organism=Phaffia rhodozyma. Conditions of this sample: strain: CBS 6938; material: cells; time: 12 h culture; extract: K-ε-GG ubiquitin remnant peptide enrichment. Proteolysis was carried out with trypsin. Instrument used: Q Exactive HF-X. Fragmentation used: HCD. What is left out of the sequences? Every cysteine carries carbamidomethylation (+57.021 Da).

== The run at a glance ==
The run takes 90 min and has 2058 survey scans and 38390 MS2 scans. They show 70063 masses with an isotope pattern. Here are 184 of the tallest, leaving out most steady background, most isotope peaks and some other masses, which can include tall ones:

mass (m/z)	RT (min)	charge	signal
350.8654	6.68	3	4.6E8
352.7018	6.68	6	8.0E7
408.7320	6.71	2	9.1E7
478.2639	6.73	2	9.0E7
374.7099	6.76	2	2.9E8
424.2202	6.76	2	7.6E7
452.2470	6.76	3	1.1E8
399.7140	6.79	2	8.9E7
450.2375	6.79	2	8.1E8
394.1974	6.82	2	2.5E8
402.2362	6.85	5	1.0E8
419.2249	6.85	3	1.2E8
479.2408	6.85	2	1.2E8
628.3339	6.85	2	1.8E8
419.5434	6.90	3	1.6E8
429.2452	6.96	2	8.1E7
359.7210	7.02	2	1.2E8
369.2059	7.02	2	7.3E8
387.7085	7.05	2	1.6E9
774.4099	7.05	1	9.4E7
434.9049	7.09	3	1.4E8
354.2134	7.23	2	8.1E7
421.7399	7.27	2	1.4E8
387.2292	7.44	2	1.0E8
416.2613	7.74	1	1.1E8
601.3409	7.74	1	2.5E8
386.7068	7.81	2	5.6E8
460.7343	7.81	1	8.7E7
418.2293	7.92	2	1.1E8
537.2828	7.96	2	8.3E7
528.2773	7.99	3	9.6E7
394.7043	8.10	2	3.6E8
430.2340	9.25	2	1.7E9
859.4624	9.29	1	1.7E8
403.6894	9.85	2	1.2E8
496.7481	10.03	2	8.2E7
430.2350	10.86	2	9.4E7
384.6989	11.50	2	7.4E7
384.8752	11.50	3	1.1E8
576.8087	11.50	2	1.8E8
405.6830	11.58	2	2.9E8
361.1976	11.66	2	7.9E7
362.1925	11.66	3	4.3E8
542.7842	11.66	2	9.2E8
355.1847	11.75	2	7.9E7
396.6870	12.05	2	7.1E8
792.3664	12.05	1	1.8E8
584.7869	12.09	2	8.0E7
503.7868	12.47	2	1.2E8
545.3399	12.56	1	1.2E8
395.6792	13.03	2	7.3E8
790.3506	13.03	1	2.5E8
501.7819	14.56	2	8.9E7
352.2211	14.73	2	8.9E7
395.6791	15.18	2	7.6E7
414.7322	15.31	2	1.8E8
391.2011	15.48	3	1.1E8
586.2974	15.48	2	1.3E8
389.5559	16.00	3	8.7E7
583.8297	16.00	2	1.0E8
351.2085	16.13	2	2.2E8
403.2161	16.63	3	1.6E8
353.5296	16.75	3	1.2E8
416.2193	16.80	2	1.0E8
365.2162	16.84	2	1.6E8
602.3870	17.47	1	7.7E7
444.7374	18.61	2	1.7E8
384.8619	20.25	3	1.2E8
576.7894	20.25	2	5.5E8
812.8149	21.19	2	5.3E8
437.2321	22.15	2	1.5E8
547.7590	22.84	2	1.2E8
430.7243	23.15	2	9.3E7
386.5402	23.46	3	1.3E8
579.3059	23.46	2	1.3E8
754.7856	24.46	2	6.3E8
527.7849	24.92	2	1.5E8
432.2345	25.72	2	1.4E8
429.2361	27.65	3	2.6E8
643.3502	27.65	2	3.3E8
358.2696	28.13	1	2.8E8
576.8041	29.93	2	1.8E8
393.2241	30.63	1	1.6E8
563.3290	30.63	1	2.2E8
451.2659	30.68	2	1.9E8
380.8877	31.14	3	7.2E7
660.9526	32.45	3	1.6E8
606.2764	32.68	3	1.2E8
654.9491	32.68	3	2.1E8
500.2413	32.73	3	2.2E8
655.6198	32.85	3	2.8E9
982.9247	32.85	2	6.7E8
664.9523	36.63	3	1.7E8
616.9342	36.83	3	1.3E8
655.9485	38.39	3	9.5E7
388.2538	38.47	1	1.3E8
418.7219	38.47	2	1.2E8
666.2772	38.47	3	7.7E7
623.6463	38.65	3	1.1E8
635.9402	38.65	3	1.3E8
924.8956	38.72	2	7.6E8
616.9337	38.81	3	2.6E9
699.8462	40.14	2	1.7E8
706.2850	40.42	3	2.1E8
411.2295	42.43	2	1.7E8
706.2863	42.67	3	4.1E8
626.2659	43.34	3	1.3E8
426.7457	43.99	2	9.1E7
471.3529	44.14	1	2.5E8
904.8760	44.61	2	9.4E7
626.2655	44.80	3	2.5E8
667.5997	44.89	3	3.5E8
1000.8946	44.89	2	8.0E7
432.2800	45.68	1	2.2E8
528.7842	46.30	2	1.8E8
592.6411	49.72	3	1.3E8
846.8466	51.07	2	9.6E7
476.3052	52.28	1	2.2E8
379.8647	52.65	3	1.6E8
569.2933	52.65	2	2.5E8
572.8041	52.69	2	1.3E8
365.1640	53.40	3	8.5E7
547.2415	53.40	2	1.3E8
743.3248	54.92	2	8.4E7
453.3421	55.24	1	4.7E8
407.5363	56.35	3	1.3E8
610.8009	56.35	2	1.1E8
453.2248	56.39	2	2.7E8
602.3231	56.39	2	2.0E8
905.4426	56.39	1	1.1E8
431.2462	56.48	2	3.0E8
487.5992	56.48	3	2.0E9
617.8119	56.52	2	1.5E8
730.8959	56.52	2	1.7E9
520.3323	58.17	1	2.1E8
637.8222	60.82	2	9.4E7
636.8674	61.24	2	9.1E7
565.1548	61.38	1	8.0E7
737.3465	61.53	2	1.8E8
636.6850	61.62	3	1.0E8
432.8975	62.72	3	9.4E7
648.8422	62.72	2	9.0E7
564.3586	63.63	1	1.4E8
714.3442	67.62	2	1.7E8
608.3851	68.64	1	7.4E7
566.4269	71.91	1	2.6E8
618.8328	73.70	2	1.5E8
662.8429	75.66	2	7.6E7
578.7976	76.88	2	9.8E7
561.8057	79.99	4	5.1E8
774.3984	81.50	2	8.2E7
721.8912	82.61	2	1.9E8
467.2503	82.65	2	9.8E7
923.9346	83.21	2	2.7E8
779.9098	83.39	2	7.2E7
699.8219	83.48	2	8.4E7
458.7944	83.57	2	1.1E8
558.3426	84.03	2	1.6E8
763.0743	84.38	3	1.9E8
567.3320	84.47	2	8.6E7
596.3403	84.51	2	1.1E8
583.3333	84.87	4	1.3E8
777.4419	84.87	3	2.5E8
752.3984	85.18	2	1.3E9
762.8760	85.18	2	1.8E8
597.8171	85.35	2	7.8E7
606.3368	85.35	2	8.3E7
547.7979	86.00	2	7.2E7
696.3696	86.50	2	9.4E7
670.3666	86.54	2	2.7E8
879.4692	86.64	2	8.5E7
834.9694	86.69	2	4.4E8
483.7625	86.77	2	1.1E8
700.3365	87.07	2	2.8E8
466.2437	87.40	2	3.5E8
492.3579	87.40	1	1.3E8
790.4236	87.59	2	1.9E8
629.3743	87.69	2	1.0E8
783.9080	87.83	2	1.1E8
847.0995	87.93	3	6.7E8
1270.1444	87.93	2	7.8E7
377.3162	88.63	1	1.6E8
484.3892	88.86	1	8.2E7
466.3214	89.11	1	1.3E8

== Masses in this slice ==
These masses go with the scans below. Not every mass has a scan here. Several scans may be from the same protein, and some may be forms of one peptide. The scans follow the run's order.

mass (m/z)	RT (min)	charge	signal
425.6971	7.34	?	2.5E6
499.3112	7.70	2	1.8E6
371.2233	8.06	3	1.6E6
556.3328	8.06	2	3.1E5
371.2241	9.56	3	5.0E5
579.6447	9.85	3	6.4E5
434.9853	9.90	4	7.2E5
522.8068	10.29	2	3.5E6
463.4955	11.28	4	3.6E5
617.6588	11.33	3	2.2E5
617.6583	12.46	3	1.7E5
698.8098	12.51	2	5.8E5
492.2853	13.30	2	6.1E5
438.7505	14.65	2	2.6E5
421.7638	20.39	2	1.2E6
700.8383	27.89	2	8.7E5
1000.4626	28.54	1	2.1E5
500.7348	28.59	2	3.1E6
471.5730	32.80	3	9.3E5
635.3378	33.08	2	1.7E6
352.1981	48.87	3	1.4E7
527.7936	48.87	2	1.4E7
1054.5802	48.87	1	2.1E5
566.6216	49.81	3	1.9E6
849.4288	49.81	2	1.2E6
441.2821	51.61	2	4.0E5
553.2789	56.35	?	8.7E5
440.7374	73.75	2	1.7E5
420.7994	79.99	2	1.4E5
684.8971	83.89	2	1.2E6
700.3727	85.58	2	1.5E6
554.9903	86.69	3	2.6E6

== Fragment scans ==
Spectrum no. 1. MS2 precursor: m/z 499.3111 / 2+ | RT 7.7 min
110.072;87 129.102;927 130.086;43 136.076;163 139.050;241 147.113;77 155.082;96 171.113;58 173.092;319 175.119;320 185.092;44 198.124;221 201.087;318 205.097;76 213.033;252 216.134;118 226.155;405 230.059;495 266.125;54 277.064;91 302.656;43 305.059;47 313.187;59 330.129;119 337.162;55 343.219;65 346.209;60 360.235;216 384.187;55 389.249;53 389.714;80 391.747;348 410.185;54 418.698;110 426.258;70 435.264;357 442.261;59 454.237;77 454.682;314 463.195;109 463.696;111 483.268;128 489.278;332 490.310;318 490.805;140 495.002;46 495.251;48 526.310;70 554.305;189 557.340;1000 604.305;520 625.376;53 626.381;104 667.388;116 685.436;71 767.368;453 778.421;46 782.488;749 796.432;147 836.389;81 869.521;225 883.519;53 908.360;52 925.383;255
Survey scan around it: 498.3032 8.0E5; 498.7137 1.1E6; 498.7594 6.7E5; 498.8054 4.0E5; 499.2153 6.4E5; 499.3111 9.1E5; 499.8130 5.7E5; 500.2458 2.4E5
Annotated peaks: 175.119 y1 +R, 557.340 y5, 685.436 y6 +K, 343.219 y6++, 782.488 y7 +P, 391.747 y7++, 869.521 y8 +S, 435.264 y8++, 216.134 b2 +KS, 313.187 b3 +P, 426.258 y8-H2O++, 198.124 b2-H2O, 490.310 precursor-H2O++
ID: KSPKPTALR - confident
Source protein: Histone acetyltransferase SAGA, TRRAP/TRA1 component, PI-3 kinase superfamily (A0A0F7SLU9, Phaffia rhodozyma)

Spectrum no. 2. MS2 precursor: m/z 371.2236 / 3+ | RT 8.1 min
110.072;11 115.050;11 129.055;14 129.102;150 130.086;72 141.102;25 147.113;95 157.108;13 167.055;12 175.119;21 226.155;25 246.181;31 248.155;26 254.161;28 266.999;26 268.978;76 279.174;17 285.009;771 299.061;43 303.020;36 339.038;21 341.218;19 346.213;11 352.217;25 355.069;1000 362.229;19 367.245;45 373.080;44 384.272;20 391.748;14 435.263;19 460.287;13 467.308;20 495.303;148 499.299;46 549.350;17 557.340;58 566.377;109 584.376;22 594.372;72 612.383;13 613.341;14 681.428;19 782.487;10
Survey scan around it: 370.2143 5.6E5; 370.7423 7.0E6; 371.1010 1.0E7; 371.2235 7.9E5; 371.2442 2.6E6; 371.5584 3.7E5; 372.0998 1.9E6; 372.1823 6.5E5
Compared with scan 1, this peptide measures about 114.04 Da heavier. Shared peaks include that scan's y1, y5, y7, y7++ and y8++.
Annotated peaks: 175.119 y1 +R, 460.287 y4 +TAL, 557.340 y5 +P, 279.174 y5++, 782.487 y7 +PK, 391.748 y7++, 435.263 y8++ +S, 157.108 y1-H2O
ID: K[+114.0429]SPKPTALR - fairly confident
Source protein: Histone acetyltransferase SAGA, TRRAP/TRA1 component, PI-3 kinase superfamily (A0A0F7SLU9, Phaffia rhodozyma)

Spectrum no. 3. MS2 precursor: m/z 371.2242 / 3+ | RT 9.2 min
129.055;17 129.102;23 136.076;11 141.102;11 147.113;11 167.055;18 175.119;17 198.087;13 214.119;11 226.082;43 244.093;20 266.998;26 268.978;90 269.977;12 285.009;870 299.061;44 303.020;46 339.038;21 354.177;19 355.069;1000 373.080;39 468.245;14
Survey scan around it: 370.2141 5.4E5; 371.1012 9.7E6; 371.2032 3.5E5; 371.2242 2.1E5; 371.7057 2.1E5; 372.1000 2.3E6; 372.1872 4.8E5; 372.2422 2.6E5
Annotated peaks: no assignments
ID: no reliable match

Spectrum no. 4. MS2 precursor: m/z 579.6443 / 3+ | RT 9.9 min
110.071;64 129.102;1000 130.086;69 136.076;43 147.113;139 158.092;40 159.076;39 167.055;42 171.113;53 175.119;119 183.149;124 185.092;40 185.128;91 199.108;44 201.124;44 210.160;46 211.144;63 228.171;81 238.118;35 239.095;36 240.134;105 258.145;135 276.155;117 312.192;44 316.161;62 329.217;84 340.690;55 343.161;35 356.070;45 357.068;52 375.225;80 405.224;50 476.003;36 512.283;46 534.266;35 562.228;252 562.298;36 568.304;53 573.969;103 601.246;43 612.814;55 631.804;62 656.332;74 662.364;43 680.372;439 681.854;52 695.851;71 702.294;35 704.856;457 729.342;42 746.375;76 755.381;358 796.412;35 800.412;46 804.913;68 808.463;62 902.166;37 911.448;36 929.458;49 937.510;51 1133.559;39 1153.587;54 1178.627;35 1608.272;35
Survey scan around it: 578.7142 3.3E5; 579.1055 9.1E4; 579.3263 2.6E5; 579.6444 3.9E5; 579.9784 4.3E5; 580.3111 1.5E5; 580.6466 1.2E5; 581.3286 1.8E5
Annotated peaks: 147.113 y1 +K, 276.155 y2 +E, 375.225 y3 +V, 512.283 y4 +H, 680.372 y6 +PA, 340.690 y6++, 808.463 y7 +K, 937.510 y8 +E, 1153.587 y10 +SE, 612.814 y11++ +A, 656.332 y12++ +S, 704.856 y13++ +P, 755.381 y14++ +T, 804.913 y15++ +V, 228.171 b2 +KV, 329.217 b3 +T, 800.412 b8, 929.458 b9 +E, 681.854 b13++, 129.102 y1-H2O, 130.086 y1-NH3, 258.145 y2-H2O, 662.364 y6-H2O, 695.851 y13-H2O++, 746.375 y14-H2O++, 210.160 b2-H2O, 211.144 b2-NH3, 312.192 b3-NH3, 911.448 b9-H2O, 573.969 precursor-NH3+++, 159.076 internal SA, 171.113 internal TP-CO, 185.092 internal PS, 199.108 internal TP, 201.124 internal VT, 343.161 internal PSAS, 405.224 internal PAHV, 534.266 internal PAHVE, 601.246 internal PSASEE, 110.071 imm. H
ID: KVTPSASEEKPAHVEK - confident
Source protein: Histone acetyltransferase SAGA, TRRAP/TRA1 component, PI-3 kinase superfamily (A0A0F7SLU9, Phaffia rhodozyma)

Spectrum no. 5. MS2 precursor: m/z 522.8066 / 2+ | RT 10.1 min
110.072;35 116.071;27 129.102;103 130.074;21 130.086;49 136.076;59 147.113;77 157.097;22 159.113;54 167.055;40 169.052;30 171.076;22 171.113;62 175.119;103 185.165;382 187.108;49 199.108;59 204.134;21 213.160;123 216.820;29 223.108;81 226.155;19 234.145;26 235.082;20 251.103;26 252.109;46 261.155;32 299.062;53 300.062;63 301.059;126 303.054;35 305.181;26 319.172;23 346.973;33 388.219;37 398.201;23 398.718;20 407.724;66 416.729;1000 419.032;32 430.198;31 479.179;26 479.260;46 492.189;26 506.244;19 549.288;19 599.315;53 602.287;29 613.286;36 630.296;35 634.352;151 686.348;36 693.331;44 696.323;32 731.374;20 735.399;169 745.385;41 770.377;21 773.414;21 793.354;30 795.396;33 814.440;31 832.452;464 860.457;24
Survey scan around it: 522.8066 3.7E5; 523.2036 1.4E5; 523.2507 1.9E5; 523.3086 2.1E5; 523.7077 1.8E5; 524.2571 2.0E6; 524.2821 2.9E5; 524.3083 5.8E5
Annotated peaks: 147.113 y1 +K, 234.145 y2 +S, 305.181 y3 +A, 634.352 y5 +SK[+114.0429], 735.399 y6 +T, 832.452 y7 +P, 416.729 y7++, 213.160 b2 +LV, 129.102 y1-H2O, 130.086 y1-NH3, 814.440 y7-H2O, 407.724 y7-H2O++, 185.165 a2, 171.113 internal PT-CO, 199.108 internal PT, 599.315 internal PTSK[+114.0429]A, 686.348 internal PTSK[+114.0429]AS
ID: LVPTSK[+114.0429]ASK - confident
Source protein: Histone acetyltransferase SAGA, TRRAP/TRA1 component, PI-3 kinase superfamily (A0A0F7SLU9, Phaffia rhodozyma)

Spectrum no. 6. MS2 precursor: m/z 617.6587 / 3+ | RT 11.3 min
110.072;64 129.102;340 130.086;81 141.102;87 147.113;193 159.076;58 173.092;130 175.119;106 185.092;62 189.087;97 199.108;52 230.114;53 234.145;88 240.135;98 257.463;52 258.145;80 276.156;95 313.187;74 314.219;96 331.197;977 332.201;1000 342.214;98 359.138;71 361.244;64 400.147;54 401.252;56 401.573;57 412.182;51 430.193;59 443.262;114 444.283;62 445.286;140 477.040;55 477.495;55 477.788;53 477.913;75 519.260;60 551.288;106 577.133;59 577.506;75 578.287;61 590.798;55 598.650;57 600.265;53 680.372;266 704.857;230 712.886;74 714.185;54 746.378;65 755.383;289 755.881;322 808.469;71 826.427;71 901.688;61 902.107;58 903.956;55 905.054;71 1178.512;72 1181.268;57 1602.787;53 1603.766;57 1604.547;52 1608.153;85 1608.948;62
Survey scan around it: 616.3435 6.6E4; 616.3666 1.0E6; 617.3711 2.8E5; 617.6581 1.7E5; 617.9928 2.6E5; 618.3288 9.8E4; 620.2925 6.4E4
Against scan 4, the neutral mass is about 114.04 Da heavier. The peaks in common include scan 4's y1, y2, y6, y7, y13++ and y14++. Moved by the same mass: that scan's b2 to 342.214, b3 to 443.262.
Annotated peaks: 147.113 y1 +K, 276.156 y2 +E, 680.372 y6, 808.469 y7 +K, 704.857 y13++, 755.383 y14++ +T, 342.214 b2 +K[+114.0429]V, 443.262 b3 +T, 129.102 y1-H2O, 130.086 y1-NH3, 258.145 y2-H2O, 746.378 y14-H2O++, 314.219 a2, 110.072 imm. H, 755.881 y14++ M+1
ID: K[+114.0429]VTPSASEEKPAHVEK - fairly confident
Source protein: Histone acetyltransferase SAGA, TRRAP/TRA1 component, PI-3 kinase superfamily (A0A0F7SLU9, Phaffia rhodozyma)

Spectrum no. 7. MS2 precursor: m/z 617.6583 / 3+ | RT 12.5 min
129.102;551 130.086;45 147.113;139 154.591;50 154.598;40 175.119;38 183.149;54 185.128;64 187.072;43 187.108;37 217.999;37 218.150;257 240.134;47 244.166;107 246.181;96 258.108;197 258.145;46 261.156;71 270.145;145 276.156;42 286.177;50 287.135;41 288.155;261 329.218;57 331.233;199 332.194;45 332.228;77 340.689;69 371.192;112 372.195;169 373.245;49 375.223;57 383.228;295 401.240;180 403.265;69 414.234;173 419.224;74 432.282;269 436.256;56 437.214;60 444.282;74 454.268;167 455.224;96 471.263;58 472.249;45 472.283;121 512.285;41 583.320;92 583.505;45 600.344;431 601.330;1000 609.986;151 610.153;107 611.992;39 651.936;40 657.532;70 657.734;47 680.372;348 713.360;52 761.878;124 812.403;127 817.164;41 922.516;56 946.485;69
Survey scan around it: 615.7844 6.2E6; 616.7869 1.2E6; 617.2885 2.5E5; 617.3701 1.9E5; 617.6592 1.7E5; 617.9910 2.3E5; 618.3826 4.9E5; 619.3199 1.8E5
Same precursor as scan 6. A modification may sit on another residue here, which would move the fragments between the two sites. Shared peaks include scan 6's y1, y2 and y6.
Annotated peaks: 147.113 y1 +K, 276.156 y2 +E, 375.223 y3 +V, 512.285 y4 +H, 583.320 y5 +A, 680.372 y6 +P, 340.689 y6++, 922.516 y7 +K[+114.0429], 713.360 y12++, 761.878 y13++ +P, 812.403 y14++ +T, 329.218 b3 +KVT, 129.102 y1-H2O, 130.086 y1-NH3, 258.145 y2-H2O
ID: KVTPSASEEK[+114.0429]PAHVEK - confident
Source protein: Histone acetyltransferase SAGA, TRRAP/TRA1 component, PI-3 kinase superfamily (A0A0F7SLU9, Phaffia rhodozyma)

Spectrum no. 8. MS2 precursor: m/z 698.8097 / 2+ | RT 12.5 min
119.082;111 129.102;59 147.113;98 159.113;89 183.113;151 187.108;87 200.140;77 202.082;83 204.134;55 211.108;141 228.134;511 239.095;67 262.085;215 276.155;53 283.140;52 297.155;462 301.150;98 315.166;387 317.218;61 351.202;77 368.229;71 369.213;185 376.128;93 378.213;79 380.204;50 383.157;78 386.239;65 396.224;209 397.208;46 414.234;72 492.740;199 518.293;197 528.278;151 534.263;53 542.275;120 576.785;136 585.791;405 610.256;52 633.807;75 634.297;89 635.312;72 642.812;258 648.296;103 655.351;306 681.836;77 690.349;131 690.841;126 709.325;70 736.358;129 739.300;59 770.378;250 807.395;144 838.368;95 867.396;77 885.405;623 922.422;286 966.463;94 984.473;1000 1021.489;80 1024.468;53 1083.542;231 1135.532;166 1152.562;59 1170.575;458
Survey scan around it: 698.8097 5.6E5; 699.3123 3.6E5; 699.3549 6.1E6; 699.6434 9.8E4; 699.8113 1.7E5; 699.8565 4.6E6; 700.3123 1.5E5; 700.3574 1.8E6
Annotated peaks: 534.263 y5, 635.312 y6 +T, 736.358 y7 +T, 807.395 y8 +A, 922.422 y9 +D, 1021.489 y10 +V, 1135.532 y11 +N, 262.085 b2 +TC, 376.128 b3 +N
ID: TCNVDATTGSSQR - fairly confident
Source protein: Histone acetyltransferase SAGA, TRRAP/TRA1 component, PI-3 kinase superfamily (A0A0F7SLU9, Phaffia rhodozyma)

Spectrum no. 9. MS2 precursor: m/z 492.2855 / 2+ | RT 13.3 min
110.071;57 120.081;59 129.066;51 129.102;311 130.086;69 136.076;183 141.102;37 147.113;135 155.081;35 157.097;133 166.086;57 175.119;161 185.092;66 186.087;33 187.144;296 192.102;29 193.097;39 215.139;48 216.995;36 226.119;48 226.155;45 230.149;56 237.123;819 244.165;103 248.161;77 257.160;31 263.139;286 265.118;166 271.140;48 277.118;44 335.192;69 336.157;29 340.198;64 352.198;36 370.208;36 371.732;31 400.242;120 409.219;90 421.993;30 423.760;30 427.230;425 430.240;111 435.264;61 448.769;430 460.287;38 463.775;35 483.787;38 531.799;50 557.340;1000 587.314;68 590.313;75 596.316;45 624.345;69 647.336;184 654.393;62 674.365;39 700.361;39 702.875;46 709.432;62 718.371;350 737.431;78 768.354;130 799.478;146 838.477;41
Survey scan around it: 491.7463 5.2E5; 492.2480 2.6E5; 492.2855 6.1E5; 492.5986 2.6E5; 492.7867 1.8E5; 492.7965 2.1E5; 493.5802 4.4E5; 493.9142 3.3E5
Compared with scan 2, the neutral mass is about 128.09 Da lighter. Shared peaks include scan 2's y1, y4 and y5.
Annotated peaks: 175.119 y1 +R, 460.287 y4 +TAL, 557.340 y5 +P, 799.478 y6 +K[+114.0429], 400.242 y6++, 448.769 y7++ +P, 185.092 b2 +SP, 427.230 b3 +K[+114.0429], 409.219 b3-H2O, 157.097 a2
ID: SPK[+114.0429]PTALR - confident
Source protein: Histone acetyltransferase SAGA, TRRAP/TRA1 component, PI-3 kinase superfamily (A0A0F7SLU9, Phaffia rhodozyma)
Apparently also in the isolation window: TYAGPSATSK, 2+, precursor 491.75. Ions: 147.113 y1, 265.118 b2, 335.192 y3, 336.157 b3, 590.313 y6, 647.336 y7, 718.371 y8

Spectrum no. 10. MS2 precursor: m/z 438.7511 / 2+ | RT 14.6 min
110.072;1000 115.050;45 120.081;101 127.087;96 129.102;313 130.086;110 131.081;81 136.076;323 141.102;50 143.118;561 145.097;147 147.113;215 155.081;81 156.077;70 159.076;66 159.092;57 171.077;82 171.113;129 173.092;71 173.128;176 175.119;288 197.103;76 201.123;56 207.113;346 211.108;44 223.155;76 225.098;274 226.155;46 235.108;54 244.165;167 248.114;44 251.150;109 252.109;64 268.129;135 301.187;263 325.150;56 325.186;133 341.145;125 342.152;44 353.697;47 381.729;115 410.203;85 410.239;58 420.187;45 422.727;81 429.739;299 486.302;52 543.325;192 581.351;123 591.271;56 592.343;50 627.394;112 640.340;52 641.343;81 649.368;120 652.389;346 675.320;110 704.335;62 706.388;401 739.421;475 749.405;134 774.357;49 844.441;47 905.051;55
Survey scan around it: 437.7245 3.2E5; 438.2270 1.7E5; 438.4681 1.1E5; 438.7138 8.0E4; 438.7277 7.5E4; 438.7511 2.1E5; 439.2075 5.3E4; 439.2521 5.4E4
Annotated peaks: 147.113 y1 +K, 244.165 y2 +P, 301.187 y3 +G, 543.325 y4 +K[+114.0429], 706.388 y5 +Y, 353.697 y5++, 410.239 y6++ +L, 171.113 b2 +GL, 129.102 y1-H2O, 130.086 y1-NH3, 226.155 y2-H2O, 143.118 a2, 136.076 imm. Y
ID: GLYK[+114.0429]GPK - confident
Source protein: Histone acetyltransferase SAGA, TRRAP/TRA1 component, PI-3 kinase superfamily (A0A0F7SLU9, Phaffia rhodozyma)

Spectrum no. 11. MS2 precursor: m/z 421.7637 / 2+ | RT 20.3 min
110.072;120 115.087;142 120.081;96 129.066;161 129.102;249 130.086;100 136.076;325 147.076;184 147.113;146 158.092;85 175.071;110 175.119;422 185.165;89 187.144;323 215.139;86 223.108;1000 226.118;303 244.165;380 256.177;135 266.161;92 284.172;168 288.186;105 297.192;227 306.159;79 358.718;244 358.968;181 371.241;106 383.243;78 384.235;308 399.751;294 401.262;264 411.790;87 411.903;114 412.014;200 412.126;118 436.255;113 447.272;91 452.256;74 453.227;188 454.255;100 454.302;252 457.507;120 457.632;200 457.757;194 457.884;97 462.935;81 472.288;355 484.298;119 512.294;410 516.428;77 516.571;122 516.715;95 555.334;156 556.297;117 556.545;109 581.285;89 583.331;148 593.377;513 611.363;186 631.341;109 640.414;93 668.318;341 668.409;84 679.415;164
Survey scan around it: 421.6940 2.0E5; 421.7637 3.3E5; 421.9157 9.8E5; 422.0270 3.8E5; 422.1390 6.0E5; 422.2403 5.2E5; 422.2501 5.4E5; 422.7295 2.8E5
Annotated peaks: 175.119 y1 +R, 472.288 y4 +PSL, 215.139 b2 +TL, 371.241 b3 +R, 668.409 b6 +PSL, 158.092 y1-NH3, 611.363 y5-NH3, 187.144 a2, 640.414 a6
ID: TLRPSLR - tentative
Source protein: Histone acetyltransferase SAGA, TRRAP/TRA1 component, PI-3 kinase superfamily (A0A0F7SLU9, Phaffia rhodozyma), if the peptide is right
Apparently also in the isolation window: RVQQAPQPLPK, 3+, precursor 421.25. Ions: 147.113 y1, 244.165 y2, 256.177 b2, 384.235 b3, 454.302 y4, 512.294 b4, 583.331 b5, 679.415 y6

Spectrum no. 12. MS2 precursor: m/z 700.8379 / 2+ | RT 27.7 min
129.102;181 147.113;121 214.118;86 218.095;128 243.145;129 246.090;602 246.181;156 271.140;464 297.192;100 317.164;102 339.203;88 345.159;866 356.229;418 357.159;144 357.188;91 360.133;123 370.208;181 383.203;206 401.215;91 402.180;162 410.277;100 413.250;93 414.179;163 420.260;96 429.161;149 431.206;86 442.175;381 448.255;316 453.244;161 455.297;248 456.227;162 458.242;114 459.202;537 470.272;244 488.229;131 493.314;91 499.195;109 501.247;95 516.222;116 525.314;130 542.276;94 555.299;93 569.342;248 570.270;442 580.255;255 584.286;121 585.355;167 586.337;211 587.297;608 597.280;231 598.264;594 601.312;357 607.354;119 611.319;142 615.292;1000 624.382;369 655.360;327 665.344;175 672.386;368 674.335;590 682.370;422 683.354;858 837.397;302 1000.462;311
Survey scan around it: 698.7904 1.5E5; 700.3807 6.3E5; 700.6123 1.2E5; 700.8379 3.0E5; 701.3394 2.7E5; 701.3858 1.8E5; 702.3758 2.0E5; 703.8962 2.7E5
Annotated peaks: 147.113 y1 +K, 246.181 y2 +V, 674.335 y6, 837.397 y7 +Y, 1000.462 y8 +Y, 401.215 b3 +ASK[+114.0429], 129.102 y1-H2O, 383.203 b3-H2O
ID: ASK[+114.0429]YYPSEDVK - fairly confident
Source protein: Histone acetyltransferase SAGA, TRRAP/TRA1 component, PI-3 kinase superfamily (A0A0F7SLU9, Phaffia rhodozyma)

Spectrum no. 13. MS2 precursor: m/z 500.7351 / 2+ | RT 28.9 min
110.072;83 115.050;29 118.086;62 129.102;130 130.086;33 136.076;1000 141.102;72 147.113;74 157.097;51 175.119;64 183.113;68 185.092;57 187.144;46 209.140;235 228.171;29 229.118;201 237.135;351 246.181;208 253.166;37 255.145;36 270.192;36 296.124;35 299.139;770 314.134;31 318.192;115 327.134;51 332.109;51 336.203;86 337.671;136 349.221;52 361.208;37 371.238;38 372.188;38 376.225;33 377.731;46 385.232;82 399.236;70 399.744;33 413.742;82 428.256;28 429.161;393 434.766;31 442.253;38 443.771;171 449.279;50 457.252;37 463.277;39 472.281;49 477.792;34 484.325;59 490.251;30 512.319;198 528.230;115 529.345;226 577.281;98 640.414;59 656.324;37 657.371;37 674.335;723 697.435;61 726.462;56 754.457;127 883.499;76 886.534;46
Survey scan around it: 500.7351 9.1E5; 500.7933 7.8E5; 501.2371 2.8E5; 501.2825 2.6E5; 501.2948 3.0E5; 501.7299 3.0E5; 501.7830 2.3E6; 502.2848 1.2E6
Compared with scan 12, the neutral mass is about 400.21 Da lighter. Recurring here: scan 12's y1, y2 and y6.
Annotated peaks: 147.113 y1 +K, 246.181 y2 +V, 361.208 y3 +D, 490.251 y4 +E, 577.281 y5 +S, 674.335 y6 +P, 337.671 y6++, 327.134 b2 +YY, 129.102 y1-H2O, 130.086 y1-NH3, 228.171 y2-H2O, 656.324 y6-H2O, 299.139 a2, 157.097 internal PS-CO, 185.092 internal PS, 296.124 internal PSE-H2O, 314.134 internal PSE, 332.109 internal SED, 429.161 internal PSED, 528.230 internal PSEDV, 136.076 imm. Y
ID: YYPSEDVK - confident
Source protein: Histone acetyltransferase SAGA, TRRAP/TRA1 component, PI-3 kinase superfamily (A0A0F7SLU9, Phaffia rhodozyma)

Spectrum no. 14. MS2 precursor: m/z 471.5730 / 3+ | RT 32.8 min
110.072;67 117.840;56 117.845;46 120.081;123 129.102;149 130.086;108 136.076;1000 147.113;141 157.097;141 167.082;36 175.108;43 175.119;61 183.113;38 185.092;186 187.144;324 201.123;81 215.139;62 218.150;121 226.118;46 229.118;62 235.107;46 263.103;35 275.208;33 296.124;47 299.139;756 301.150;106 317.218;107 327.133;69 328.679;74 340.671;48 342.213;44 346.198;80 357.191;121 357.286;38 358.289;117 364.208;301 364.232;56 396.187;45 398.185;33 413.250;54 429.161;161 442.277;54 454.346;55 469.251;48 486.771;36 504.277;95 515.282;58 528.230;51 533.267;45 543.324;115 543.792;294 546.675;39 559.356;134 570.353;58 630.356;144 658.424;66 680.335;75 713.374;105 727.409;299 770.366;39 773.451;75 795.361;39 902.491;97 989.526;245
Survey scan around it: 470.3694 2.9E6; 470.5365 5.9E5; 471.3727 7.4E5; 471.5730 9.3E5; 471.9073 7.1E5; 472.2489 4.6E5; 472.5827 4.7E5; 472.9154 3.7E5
Compared with scan 13, this peptide measures about 412.24 Da heavier. Recurring here: scan 13's b2 and y1. Moved by the same mass, divided by the ion's charge: that scan's y2 to 658.424 (y5 here), y3 to 773.451 (y6 here), y4 to 902.491 (y7 here), y5 to 989.526 (y8 here), y6++ to 543.792 (y9++ here).
Annotated peaks: 147.113 y1 +K, 218.150 y2 +A, 317.218 y3 +V, 559.356 y4 +K[+114.0429], 658.424 y5 +V, 773.451 y6 +D, 902.491 y7 +E, 989.526 y8 +S, 543.792 y9++ +P, 327.133 b2 +YY, 129.102 y1-H2O, 130.086 y1-NH3, 201.123 y2-NH3, 299.139 a2, 396.187 a3, 157.097 internal PS-CO, 167.082 internal PS-H2O, 185.092 internal PS, 342.213 internal VK[+114.0429], 413.250 internal K[+114.0429]VA, 429.161 internal PSED, 528.230 internal PSEDV, 770.366 internal PSEDVK[+114.0429], 136.076 imm. Y
ID: YYPSEDVK[+114.0429]VAK - confident
Source protein: Histone acetyltransferase SAGA, TRRAP/TRA1 component, PI-3 kinase superfamily (A0A0F7SLU9, Phaffia rhodozyma)

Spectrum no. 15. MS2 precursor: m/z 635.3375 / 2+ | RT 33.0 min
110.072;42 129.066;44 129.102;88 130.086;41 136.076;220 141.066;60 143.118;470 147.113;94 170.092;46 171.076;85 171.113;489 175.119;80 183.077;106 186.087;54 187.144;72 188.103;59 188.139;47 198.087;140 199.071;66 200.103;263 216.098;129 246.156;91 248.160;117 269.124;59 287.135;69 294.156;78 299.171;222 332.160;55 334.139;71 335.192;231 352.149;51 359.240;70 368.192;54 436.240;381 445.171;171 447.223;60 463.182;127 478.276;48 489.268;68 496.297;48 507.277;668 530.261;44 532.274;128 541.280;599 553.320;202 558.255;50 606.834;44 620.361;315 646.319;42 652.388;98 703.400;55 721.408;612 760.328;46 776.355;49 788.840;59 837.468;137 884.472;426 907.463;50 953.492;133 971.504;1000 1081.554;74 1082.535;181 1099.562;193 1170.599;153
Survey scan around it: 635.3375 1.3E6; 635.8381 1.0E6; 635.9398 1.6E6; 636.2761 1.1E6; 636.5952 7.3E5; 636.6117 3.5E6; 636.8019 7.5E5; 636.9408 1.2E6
Annotated peaks: 147.113 y1 +K, 248.160 y2 +T, 335.192 y3 +S, 436.240 y4 +T, 507.277 y5 +A, 620.361 y6 +I, 721.408 y7 +T, 884.472 y8 +Y, 971.504 y9 +S, 1099.562 y10 +Q, 1170.599 y11 +A, 171.113 b2 +VA, 299.171 b3 +Q, 129.102 y1-H2O, 130.086 y1-NH3, 489.268 y5-H2O, 703.400 y7-H2O, 953.492 y9-H2O, 1081.554 y10-H2O, 1082.535 y10-NH3, 541.280 y10-H2O++, 368.192 b4-H2O, 143.118 a2, 188.103 internal QS-CO, 198.087 internal QS-H2O, 200.103 internal AQ, 216.098 internal QS, 269.124 internal AQS-H2O, 287.135 internal AQS, 334.139 internal SYT-H2O, 352.149 internal SYT, 136.076 imm. Y
ID: VAQSYTIATSTK - confident
Source protein: Histone acetyltransferase SAGA, TRRAP/TRA1 component, PI-3 kinase superfamily (A0A0F7SLU9, Phaffia rhodozyma)

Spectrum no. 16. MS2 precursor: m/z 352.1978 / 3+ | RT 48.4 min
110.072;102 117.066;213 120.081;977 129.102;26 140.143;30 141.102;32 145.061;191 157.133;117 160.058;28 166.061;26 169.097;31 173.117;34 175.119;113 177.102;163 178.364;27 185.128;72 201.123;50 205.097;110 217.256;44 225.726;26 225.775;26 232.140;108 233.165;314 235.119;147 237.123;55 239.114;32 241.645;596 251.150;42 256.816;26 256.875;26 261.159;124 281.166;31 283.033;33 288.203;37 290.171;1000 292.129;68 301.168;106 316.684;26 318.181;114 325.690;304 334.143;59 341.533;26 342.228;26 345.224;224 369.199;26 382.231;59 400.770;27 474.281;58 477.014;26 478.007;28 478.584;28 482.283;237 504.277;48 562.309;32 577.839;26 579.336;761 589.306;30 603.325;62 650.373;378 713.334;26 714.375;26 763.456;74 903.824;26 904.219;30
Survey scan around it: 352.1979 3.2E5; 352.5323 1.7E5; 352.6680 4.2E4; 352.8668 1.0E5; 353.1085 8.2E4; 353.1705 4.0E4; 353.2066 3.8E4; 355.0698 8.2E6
Annotated peaks: 175.119 y1 +R, 232.140 y2 +G, 345.224 y3 +I, 173.117 y3++, 482.283 y4 +H, 241.645 y4++, 579.336 y5 +P, 290.171 y5++, 650.373 y6 +A, 325.690 y6++, 763.456 y7 +I, 382.231 y7++, 145.061 b2 +SG, 292.129 b3 +F, 562.309 y5-NH3, 117.066 a2, 141.102 internal AP-CO, 157.133 internal IA-CO, 169.097 internal AP, 177.102 internal GF-CO, 185.128 internal IA, 205.097 internal GF, 233.165 internal FI-CO, 235.119 internal PH, 251.150 internal HI, 261.159 internal FI, 318.181 internal GFI, 110.072 imm. H, 120.081 imm. F
ID: SGFIAPHIGR - confident
Source protein: Histone acetyltransferase SAGA, TRRAP/TRA1 component, PI-3 kinase superfamily (A0A0F7SLU9, Phaffia rhodozyma)

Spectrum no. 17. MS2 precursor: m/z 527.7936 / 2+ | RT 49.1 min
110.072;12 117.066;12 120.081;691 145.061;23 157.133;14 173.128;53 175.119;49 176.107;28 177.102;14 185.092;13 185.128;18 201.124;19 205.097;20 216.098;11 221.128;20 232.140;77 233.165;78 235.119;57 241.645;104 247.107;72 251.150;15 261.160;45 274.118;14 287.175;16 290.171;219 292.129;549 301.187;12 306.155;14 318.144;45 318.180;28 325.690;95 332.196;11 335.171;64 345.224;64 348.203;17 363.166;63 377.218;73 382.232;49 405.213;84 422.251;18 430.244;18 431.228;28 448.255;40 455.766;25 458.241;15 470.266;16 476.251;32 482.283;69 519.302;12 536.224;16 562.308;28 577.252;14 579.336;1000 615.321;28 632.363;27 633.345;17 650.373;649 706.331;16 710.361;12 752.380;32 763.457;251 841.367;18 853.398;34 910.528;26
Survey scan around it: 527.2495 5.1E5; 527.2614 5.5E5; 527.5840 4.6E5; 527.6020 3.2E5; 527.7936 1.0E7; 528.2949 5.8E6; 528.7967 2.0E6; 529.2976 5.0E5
Same neutral mass as scan 16, in a different charge state. Recurring here: that scan's y3, y4, y5, y5++, y6, y6++, y7 and y7++.
Annotated peaks: 175.119 y1 +R, 232.140 y2 +G, 345.224 y3 +I, 482.283 y4 +H, 579.336 y5 +P, 290.171 y5++, 650.373 y6 +A, 325.690 y6++, 763.457 y7 +I, 382.232 y7++, 910.528 y8 +F, 455.766 y8++, 145.061 b2 +SG, 292.129 b3 +F, 405.213 b4 +I, 476.251 b5 +A, 710.361 b7 +PH, 562.308 y5-NH3, 633.345 y6-NH3, 274.118 b3-H2O, 458.241 b5-H2O, 117.066 a2, 377.218 a4, 448.255 a5, 157.133 internal IA-CO, 177.102 internal GF-CO, 185.128 internal IA, 205.097 internal GF, 233.165 internal FI-CO, 235.119 internal PH, 251.150 internal HI, 261.160 internal FI, 306.155 internal APH, 318.180 internal GFI, 332.196 internal FIA, 348.203 internal PHI, 110.072 imm. H, 120.081 imm. F
ID: SGFIAPHIGR - confident
Source protein: Histone acetyltransferase SAGA, TRRAP/TRA1 component, PI-3 kinase superfamily (A0A0F7SLU9, Phaffia rhodozyma)

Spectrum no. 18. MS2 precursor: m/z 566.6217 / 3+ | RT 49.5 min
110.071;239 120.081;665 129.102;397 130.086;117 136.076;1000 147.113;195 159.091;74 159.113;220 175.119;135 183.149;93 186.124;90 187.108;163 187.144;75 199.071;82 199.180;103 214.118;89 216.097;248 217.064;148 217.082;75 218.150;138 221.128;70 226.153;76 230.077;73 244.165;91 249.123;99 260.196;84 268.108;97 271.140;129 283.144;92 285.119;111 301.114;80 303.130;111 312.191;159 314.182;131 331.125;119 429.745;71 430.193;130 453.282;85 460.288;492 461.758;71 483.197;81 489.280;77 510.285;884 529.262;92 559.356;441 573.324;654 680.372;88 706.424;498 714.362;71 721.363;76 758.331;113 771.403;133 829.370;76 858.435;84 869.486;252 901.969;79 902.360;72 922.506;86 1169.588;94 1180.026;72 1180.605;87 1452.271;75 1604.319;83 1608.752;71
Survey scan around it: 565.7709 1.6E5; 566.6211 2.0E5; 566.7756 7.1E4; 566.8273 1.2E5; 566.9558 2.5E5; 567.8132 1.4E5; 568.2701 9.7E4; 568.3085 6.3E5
Annotated peaks: 147.113 y1 +K, 218.150 y2 +A, 460.288 y3 +K[+114.0429], 559.356 y4 +V, 706.424 y5 +F, 869.486 y6 +Y, 1169.588 y9 +NDA, 187.108 b2 +VS, 430.193 b4 +EN, 529.262 b5 +V, 758.331 b7 +ND, 829.370 b8 +A, 129.102 y1-H2O, 130.086 y1-NH3, 159.113 a2, 186.124 internal NV-CO, 199.071 internal SE-H2O, 214.118 internal NV, 217.082 internal SE, 230.077 internal ND, 301.114 internal NDA, 314.182 internal K[+114.0429]A, 331.125 internal SEN, 489.280 internal FVK[+114.0429], 120.081 imm. F, 136.076 imm. Y
ID: VSENVNDAYFVK[+114.0429]AK - confident
Source protein: Histone acetyltransferase SAGA, TRRAP/TRA1 component, PI-3 kinase superfamily (A0A0F7SLU9, Phaffia rhodozyma)

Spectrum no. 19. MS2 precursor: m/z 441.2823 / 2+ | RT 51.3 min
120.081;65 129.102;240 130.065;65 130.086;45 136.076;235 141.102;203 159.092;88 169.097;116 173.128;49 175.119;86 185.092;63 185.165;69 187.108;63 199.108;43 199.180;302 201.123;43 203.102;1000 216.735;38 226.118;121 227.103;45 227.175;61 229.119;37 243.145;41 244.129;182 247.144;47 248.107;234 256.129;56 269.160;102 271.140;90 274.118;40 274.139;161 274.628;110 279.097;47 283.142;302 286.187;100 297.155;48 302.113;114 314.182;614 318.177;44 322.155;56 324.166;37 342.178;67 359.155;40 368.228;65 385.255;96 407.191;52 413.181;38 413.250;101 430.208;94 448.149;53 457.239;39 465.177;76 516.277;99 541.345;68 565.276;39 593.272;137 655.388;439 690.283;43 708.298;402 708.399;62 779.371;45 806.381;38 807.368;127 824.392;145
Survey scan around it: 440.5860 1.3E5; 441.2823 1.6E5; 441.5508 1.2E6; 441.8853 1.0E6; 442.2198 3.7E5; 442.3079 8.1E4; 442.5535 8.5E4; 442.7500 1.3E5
Annotated peaks: 175.119 y1 +R, 385.255 y3 +PL, 541.345 y5 +GV, 655.388 y6 +N, 227.175 b2 +LI, 368.228 y3-NH3, 199.180 a2
ID: LINGVPLR - fairly confident
Source protein: Histone acetyltransferase SAGA, TRRAP/TRA1 component, PI-3 kinase superfamily (A0A0F7SLU9, Phaffia rhodozyma)

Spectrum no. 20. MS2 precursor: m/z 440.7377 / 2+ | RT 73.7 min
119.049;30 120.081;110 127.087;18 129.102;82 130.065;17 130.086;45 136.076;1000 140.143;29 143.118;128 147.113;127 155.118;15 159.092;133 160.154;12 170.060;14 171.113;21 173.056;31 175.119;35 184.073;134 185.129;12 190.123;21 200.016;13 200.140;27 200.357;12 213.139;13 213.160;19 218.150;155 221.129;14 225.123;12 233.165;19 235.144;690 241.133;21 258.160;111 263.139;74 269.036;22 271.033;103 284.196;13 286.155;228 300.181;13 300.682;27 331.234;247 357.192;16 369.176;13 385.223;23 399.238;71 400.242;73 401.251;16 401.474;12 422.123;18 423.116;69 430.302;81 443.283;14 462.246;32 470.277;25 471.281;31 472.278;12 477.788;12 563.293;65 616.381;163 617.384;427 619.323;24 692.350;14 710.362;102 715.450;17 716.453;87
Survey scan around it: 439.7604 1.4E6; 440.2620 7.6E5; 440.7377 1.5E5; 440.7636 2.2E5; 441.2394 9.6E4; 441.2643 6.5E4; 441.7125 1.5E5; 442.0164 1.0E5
Annotated peaks: 175.119 y1 +R, 462.246 y3 +TW, 563.293 y4 +T, 710.362 y5 +F, 171.113 b2 +GI, 692.350 y5-H2O, 143.118 a2, 120.081 imm. F, 159.092 imm. W
ID: GIFTTWR - fairly confident
Source protein: Histone acetyltransferase SAGA, TRRAP/TRA1 component, PI-3 kinase superfamily (A0A0F7SLU9, Phaffia rhodozyma)
Apparently also in the isolation window: YVWVLAK, 2+, precursor 439.76. Ions: 147.113 y1, 218.150 y2, 263.139 b2, 331.234 y3, 430.302 y4, 616.381 y5, 715.450 y6

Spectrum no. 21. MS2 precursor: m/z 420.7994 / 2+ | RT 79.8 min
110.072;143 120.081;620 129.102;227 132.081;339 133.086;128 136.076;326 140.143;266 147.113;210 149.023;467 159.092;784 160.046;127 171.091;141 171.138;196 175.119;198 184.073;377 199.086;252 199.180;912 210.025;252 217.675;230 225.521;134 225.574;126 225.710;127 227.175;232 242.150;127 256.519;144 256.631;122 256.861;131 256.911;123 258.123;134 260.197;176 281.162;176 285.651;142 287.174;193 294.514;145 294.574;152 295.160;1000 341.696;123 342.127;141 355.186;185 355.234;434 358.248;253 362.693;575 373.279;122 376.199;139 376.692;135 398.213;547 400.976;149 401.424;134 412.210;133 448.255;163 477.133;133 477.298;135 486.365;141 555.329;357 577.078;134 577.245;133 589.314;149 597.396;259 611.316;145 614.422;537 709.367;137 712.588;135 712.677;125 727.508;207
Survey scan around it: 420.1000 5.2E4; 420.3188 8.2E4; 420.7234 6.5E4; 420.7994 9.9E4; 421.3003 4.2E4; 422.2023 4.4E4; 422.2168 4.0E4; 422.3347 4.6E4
Annotated peaks: 147.113 y1 +K, 260.197 y2 +I, 373.279 y3 +L, 486.365 y4 +L, 614.422 y5 +Q, 727.508 y6 +I, 227.175 b2 +LI, 355.234 b3 +Q, 129.102 y1-H2O, 597.396 y5-NH3, 199.180 a2
ID: LIQLLIK - confident
Source protein: Histone acetyltransferase SAGA, TRRAP/TRA1 component, PI-3 kinase superfamily (A0A0F7SLU9, Phaffia rhodozyma)

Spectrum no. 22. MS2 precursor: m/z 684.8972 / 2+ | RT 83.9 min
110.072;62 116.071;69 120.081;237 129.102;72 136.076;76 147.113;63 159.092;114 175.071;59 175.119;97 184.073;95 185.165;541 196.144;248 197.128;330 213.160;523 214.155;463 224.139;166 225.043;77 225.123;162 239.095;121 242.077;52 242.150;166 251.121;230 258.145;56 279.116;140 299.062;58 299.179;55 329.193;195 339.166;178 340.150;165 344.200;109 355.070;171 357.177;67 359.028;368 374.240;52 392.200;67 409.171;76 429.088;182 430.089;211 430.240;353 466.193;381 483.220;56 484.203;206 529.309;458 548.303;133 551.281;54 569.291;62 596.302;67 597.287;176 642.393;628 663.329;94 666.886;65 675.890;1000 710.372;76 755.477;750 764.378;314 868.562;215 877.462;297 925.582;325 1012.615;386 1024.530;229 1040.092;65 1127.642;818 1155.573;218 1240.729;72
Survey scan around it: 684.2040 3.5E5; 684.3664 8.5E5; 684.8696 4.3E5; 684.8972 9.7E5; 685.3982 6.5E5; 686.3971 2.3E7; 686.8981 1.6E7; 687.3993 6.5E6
Annotated peaks: 175.119 y1 +R, 329.193 y3 +GP, 430.240 y4 +T, 529.309 y5 +V, 642.393 y6 +L, 755.477 y7 +L, 868.562 y8 +L, 925.582 y9 +G, 1012.615 y10 +S, 1127.642 y11 +D, 1240.729 y12 +L, 242.150 b2 +QL, 357.177 b3 +D, 224.139 b2-H2O, 225.123 b2-NH3, 339.166 b3-H2O, 340.150 b3-NH3, 483.220 b5-H2O, 484.203 b5-NH3, 596.302 b6-H2O, 597.287 b6-NH3, 710.372 b7-NH3, 214.155 a2, 675.890 precursor-H2O++, 258.145 internal SGL
ID: QLDSGLLLVTGPR - confident
Source protein: Histone acetyltransferase SAGA, TRRAP/TRA1 component, PI-3 kinase superfamily (A0A0F7SLU9, Phaffia rhodozyma)
Apparently also in the isolation window: LVMFLTDSSNIK, 2+, precursor 684.37. Ions: 147.113 y1, 213.160 b2, 344.200 b3, 374.240 y3, 548.303 y5, 663.329 y6, 764.378 y7, 877.462 y8, 1024.530 y9, 1155.573 y10

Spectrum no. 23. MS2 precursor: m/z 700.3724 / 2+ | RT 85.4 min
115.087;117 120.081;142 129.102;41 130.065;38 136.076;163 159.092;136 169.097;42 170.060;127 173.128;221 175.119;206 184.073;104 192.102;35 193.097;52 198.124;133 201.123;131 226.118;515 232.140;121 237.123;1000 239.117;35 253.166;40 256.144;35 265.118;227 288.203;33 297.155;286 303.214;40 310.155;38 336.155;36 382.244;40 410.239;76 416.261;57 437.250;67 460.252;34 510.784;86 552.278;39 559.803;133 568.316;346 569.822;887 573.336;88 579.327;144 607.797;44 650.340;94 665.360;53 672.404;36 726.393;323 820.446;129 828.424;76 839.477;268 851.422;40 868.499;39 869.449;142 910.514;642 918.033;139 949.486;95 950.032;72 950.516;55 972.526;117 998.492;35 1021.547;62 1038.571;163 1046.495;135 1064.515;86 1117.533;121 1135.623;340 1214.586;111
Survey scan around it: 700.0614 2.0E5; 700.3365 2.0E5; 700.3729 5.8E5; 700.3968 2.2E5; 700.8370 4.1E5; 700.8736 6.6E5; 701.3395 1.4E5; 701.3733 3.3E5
Annotated peaks: 175.119 y1 +R, 288.203 y2 +L, 416.261 y3 +Q, 579.327 y4 +Y, 726.393 y5 +F, 839.477 y6 +L, 910.514 y7 +A, 1038.571 y8 +Q, 1135.623 y9 +P, 568.316 y9++, 265.118 b2 +TY, 1021.547 y8-NH3, 559.803 y9-NH3++, 237.123 a2, 198.124 internal PQ-CO, 226.118 internal PQ, 297.155 internal PQA, 410.239 internal PQAL, 460.252 internal QALF, 552.278 internal LFYQ, 120.081 imm. F, 136.076 imm. Y
ID: TYPQALFYQLR - confident
Source protein: Histone acetyltransferase SAGA, TRRAP/TRA1 component, PI-3 kinase superfamily (A0A0F7SLU9, Phaffia rhodozyma)

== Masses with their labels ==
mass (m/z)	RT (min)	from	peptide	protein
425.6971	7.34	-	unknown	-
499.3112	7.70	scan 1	KSPKPTALR	Histone acetyltransferase SAGA, TRRAP/TRA1 component, PI-3 kinase superfamily (A0A0F7SLU9)
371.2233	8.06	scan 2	K[+114.0429]SPKPTALR	Histone acetyltransferase SAGA, TRRAP/TRA1 component, PI-3 kinase superfamily (A0A0F7SLU9)
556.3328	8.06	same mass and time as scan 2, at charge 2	K[+114.0429]SPKPTALR	Histone acetyltransferase SAGA, TRRAP/TRA1 component, PI-3 kinase superfamily (A0A0F7SLU9)
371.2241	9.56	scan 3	unknown	-
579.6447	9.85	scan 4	KVTPSASEEKPAHVEK	Histone acetyltransferase SAGA, TRRAP/TRA1 component, PI-3 kinase superfamily (A0A0F7SLU9)
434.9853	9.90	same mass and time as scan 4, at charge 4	KVTPSASEEKPAHVEK	Histone acetyltransferase SAGA, TRRAP/TRA1 component, PI-3 kinase superfamily (A0A0F7SLU9)
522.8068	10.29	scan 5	LVPTSK[+114.0429]ASK	Histone acetyltransferase SAGA, TRRAP/TRA1 component, PI-3 kinase superfamily (A0A0F7SLU9)
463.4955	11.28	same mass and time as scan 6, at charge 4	K[+114.0429]VTPSASEEKPAHVEK	Histone acetyltransferase SAGA, TRRAP/TRA1 component, PI-3 kinase superfamily (A0A0F7SLU9)
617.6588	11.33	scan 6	K[+114.0429]VTPSASEEKPAHVEK	Histone acetyltransferase SAGA, TRRAP/TRA1 component, PI-3 kinase superfamily (A0A0F7SLU9)
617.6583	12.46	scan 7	KVTPSASEEK[+114.0429]PAHVEK	Histone acetyltransferase SAGA, TRRAP/TRA1 component, PI-3 kinase superfamily (A0A0F7SLU9)
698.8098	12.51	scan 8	TCNVDATTGSSQR	Histone acetyltransferase SAGA, TRRAP/TRA1 component, PI-3 kinase superfamily (A0A0F7SLU9)
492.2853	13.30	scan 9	SPK[+114.0429]PTALR	Histone acetyltransferase SAGA, TRRAP/TRA1 component, PI-3 kinase superfamily (A0A0F7SLU9)
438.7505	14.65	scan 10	GLYK[+114.0429]GPK	Histone acetyltransferase SAGA, TRRAP/TRA1 component, PI-3 kinase superfamily (A0A0F7SLU9)
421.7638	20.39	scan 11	TLRPSLR (uncertain)	Histone acetyltransferase SAGA, TRRAP/TRA1 component, PI-3 kinase superfamily (A0A0F7SLU9), if the peptide is right
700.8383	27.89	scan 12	ASK[+114.0429]YYPSEDVK	Histone acetyltransferase SAGA, TRRAP/TRA1 component, PI-3 kinase superfamily (A0A0F7SLU9)
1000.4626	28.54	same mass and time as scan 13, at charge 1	YYPSEDVK	Histone acetyltransferase SAGA, TRRAP/TRA1 component, PI-3 kinase superfamily (A0A0F7SLU9)
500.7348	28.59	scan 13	YYPSEDVK	Histone acetyltransferase SAGA, TRRAP/TRA1 component, PI-3 kinase superfamily (A0A0F7SLU9)
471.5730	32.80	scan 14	YYPSEDVK[+114.0429]VAK	Histone acetyltransferase SAGA, TRRAP/TRA1 component, PI-3 kinase superfamily (A0A0F7SLU9)
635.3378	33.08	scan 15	VAQSYTIATSTK	Histone acetyltransferase SAGA, TRRAP/TRA1 component, PI-3 kinase superfamily (A0A0F7SLU9)
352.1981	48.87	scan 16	SGFIAPHIGR	Histone acetyltransferase SAGA, TRRAP/TRA1 component, PI-3 kinase superfamily (A0A0F7SLU9)
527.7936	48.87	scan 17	SGFIAPHIGR	Histone acetyltransferase SAGA, TRRAP/TRA1 component, PI-3 kinase superfamily (A0A0F7SLU9)
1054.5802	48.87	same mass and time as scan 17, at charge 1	SGFIAPHIGR	Histone acetyltransferase SAGA, TRRAP/TRA1 component, PI-3 kinase superfamily (A0A0F7SLU9)
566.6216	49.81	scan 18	VSENVNDAYFVK[+114.0429]AK	Histone acetyltransferase SAGA, TRRAP/TRA1 component, PI-3 kinase superfamily (A0A0F7SLU9)
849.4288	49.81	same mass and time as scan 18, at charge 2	VSENVNDAYFVK[+114.0429]AK	Histone acetyltransferase SAGA, TRRAP/TRA1 component, PI-3 kinase superfamily (A0A0F7SLU9)
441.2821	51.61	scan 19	LINGVPLR	Histone acetyltransferase SAGA, TRRAP/TRA1 component, PI-3 kinase superfamily (A0A0F7SLU9)
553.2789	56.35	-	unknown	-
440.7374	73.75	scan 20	GIFTTWR	Histone acetyltransferase SAGA, TRRAP/TRA1 component, PI-3 kinase superfamily (A0A0F7SLU9)
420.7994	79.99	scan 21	LIQLLIK	Histone acetyltransferase SAGA, TRRAP/TRA1 component, PI-3 kinase superfamily (A0A0F7SLU9)
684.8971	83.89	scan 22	QLDSGLLLVTGPR	Histone acetyltransferase SAGA, TRRAP/TRA1 component, PI-3 kinase superfamily (A0A0F7SLU9)
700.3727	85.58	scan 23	TYPQALFYQLR	Histone acetyltransferase SAGA, TRRAP/TRA1 component, PI-3 kinase superfamily (A0A0F7SLU9)
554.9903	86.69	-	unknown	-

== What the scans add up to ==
- Scans 1, 2, 4, 5, 6, 7, 8, 9, 10, 12, 13, 14, 15, 16, 17, 18, 19, 20, 21, 22 and 23: 17 peptides of Histone acetyltransferase SAGA, TRRAP/TRA1 component, PI-3 kinase superfamily (A0A0F7SLU9, Phaffia rhodozyma). These scans cover residues 1218-1230, 1233-1239, 2791-2797, 3068-3078, 3774-3783, 3794-3816, 3828-3847, 3851-3859, 3885-3905, 3907-3918 and 3926-3939 of its 4007 residues. Scan 11 may belong here too.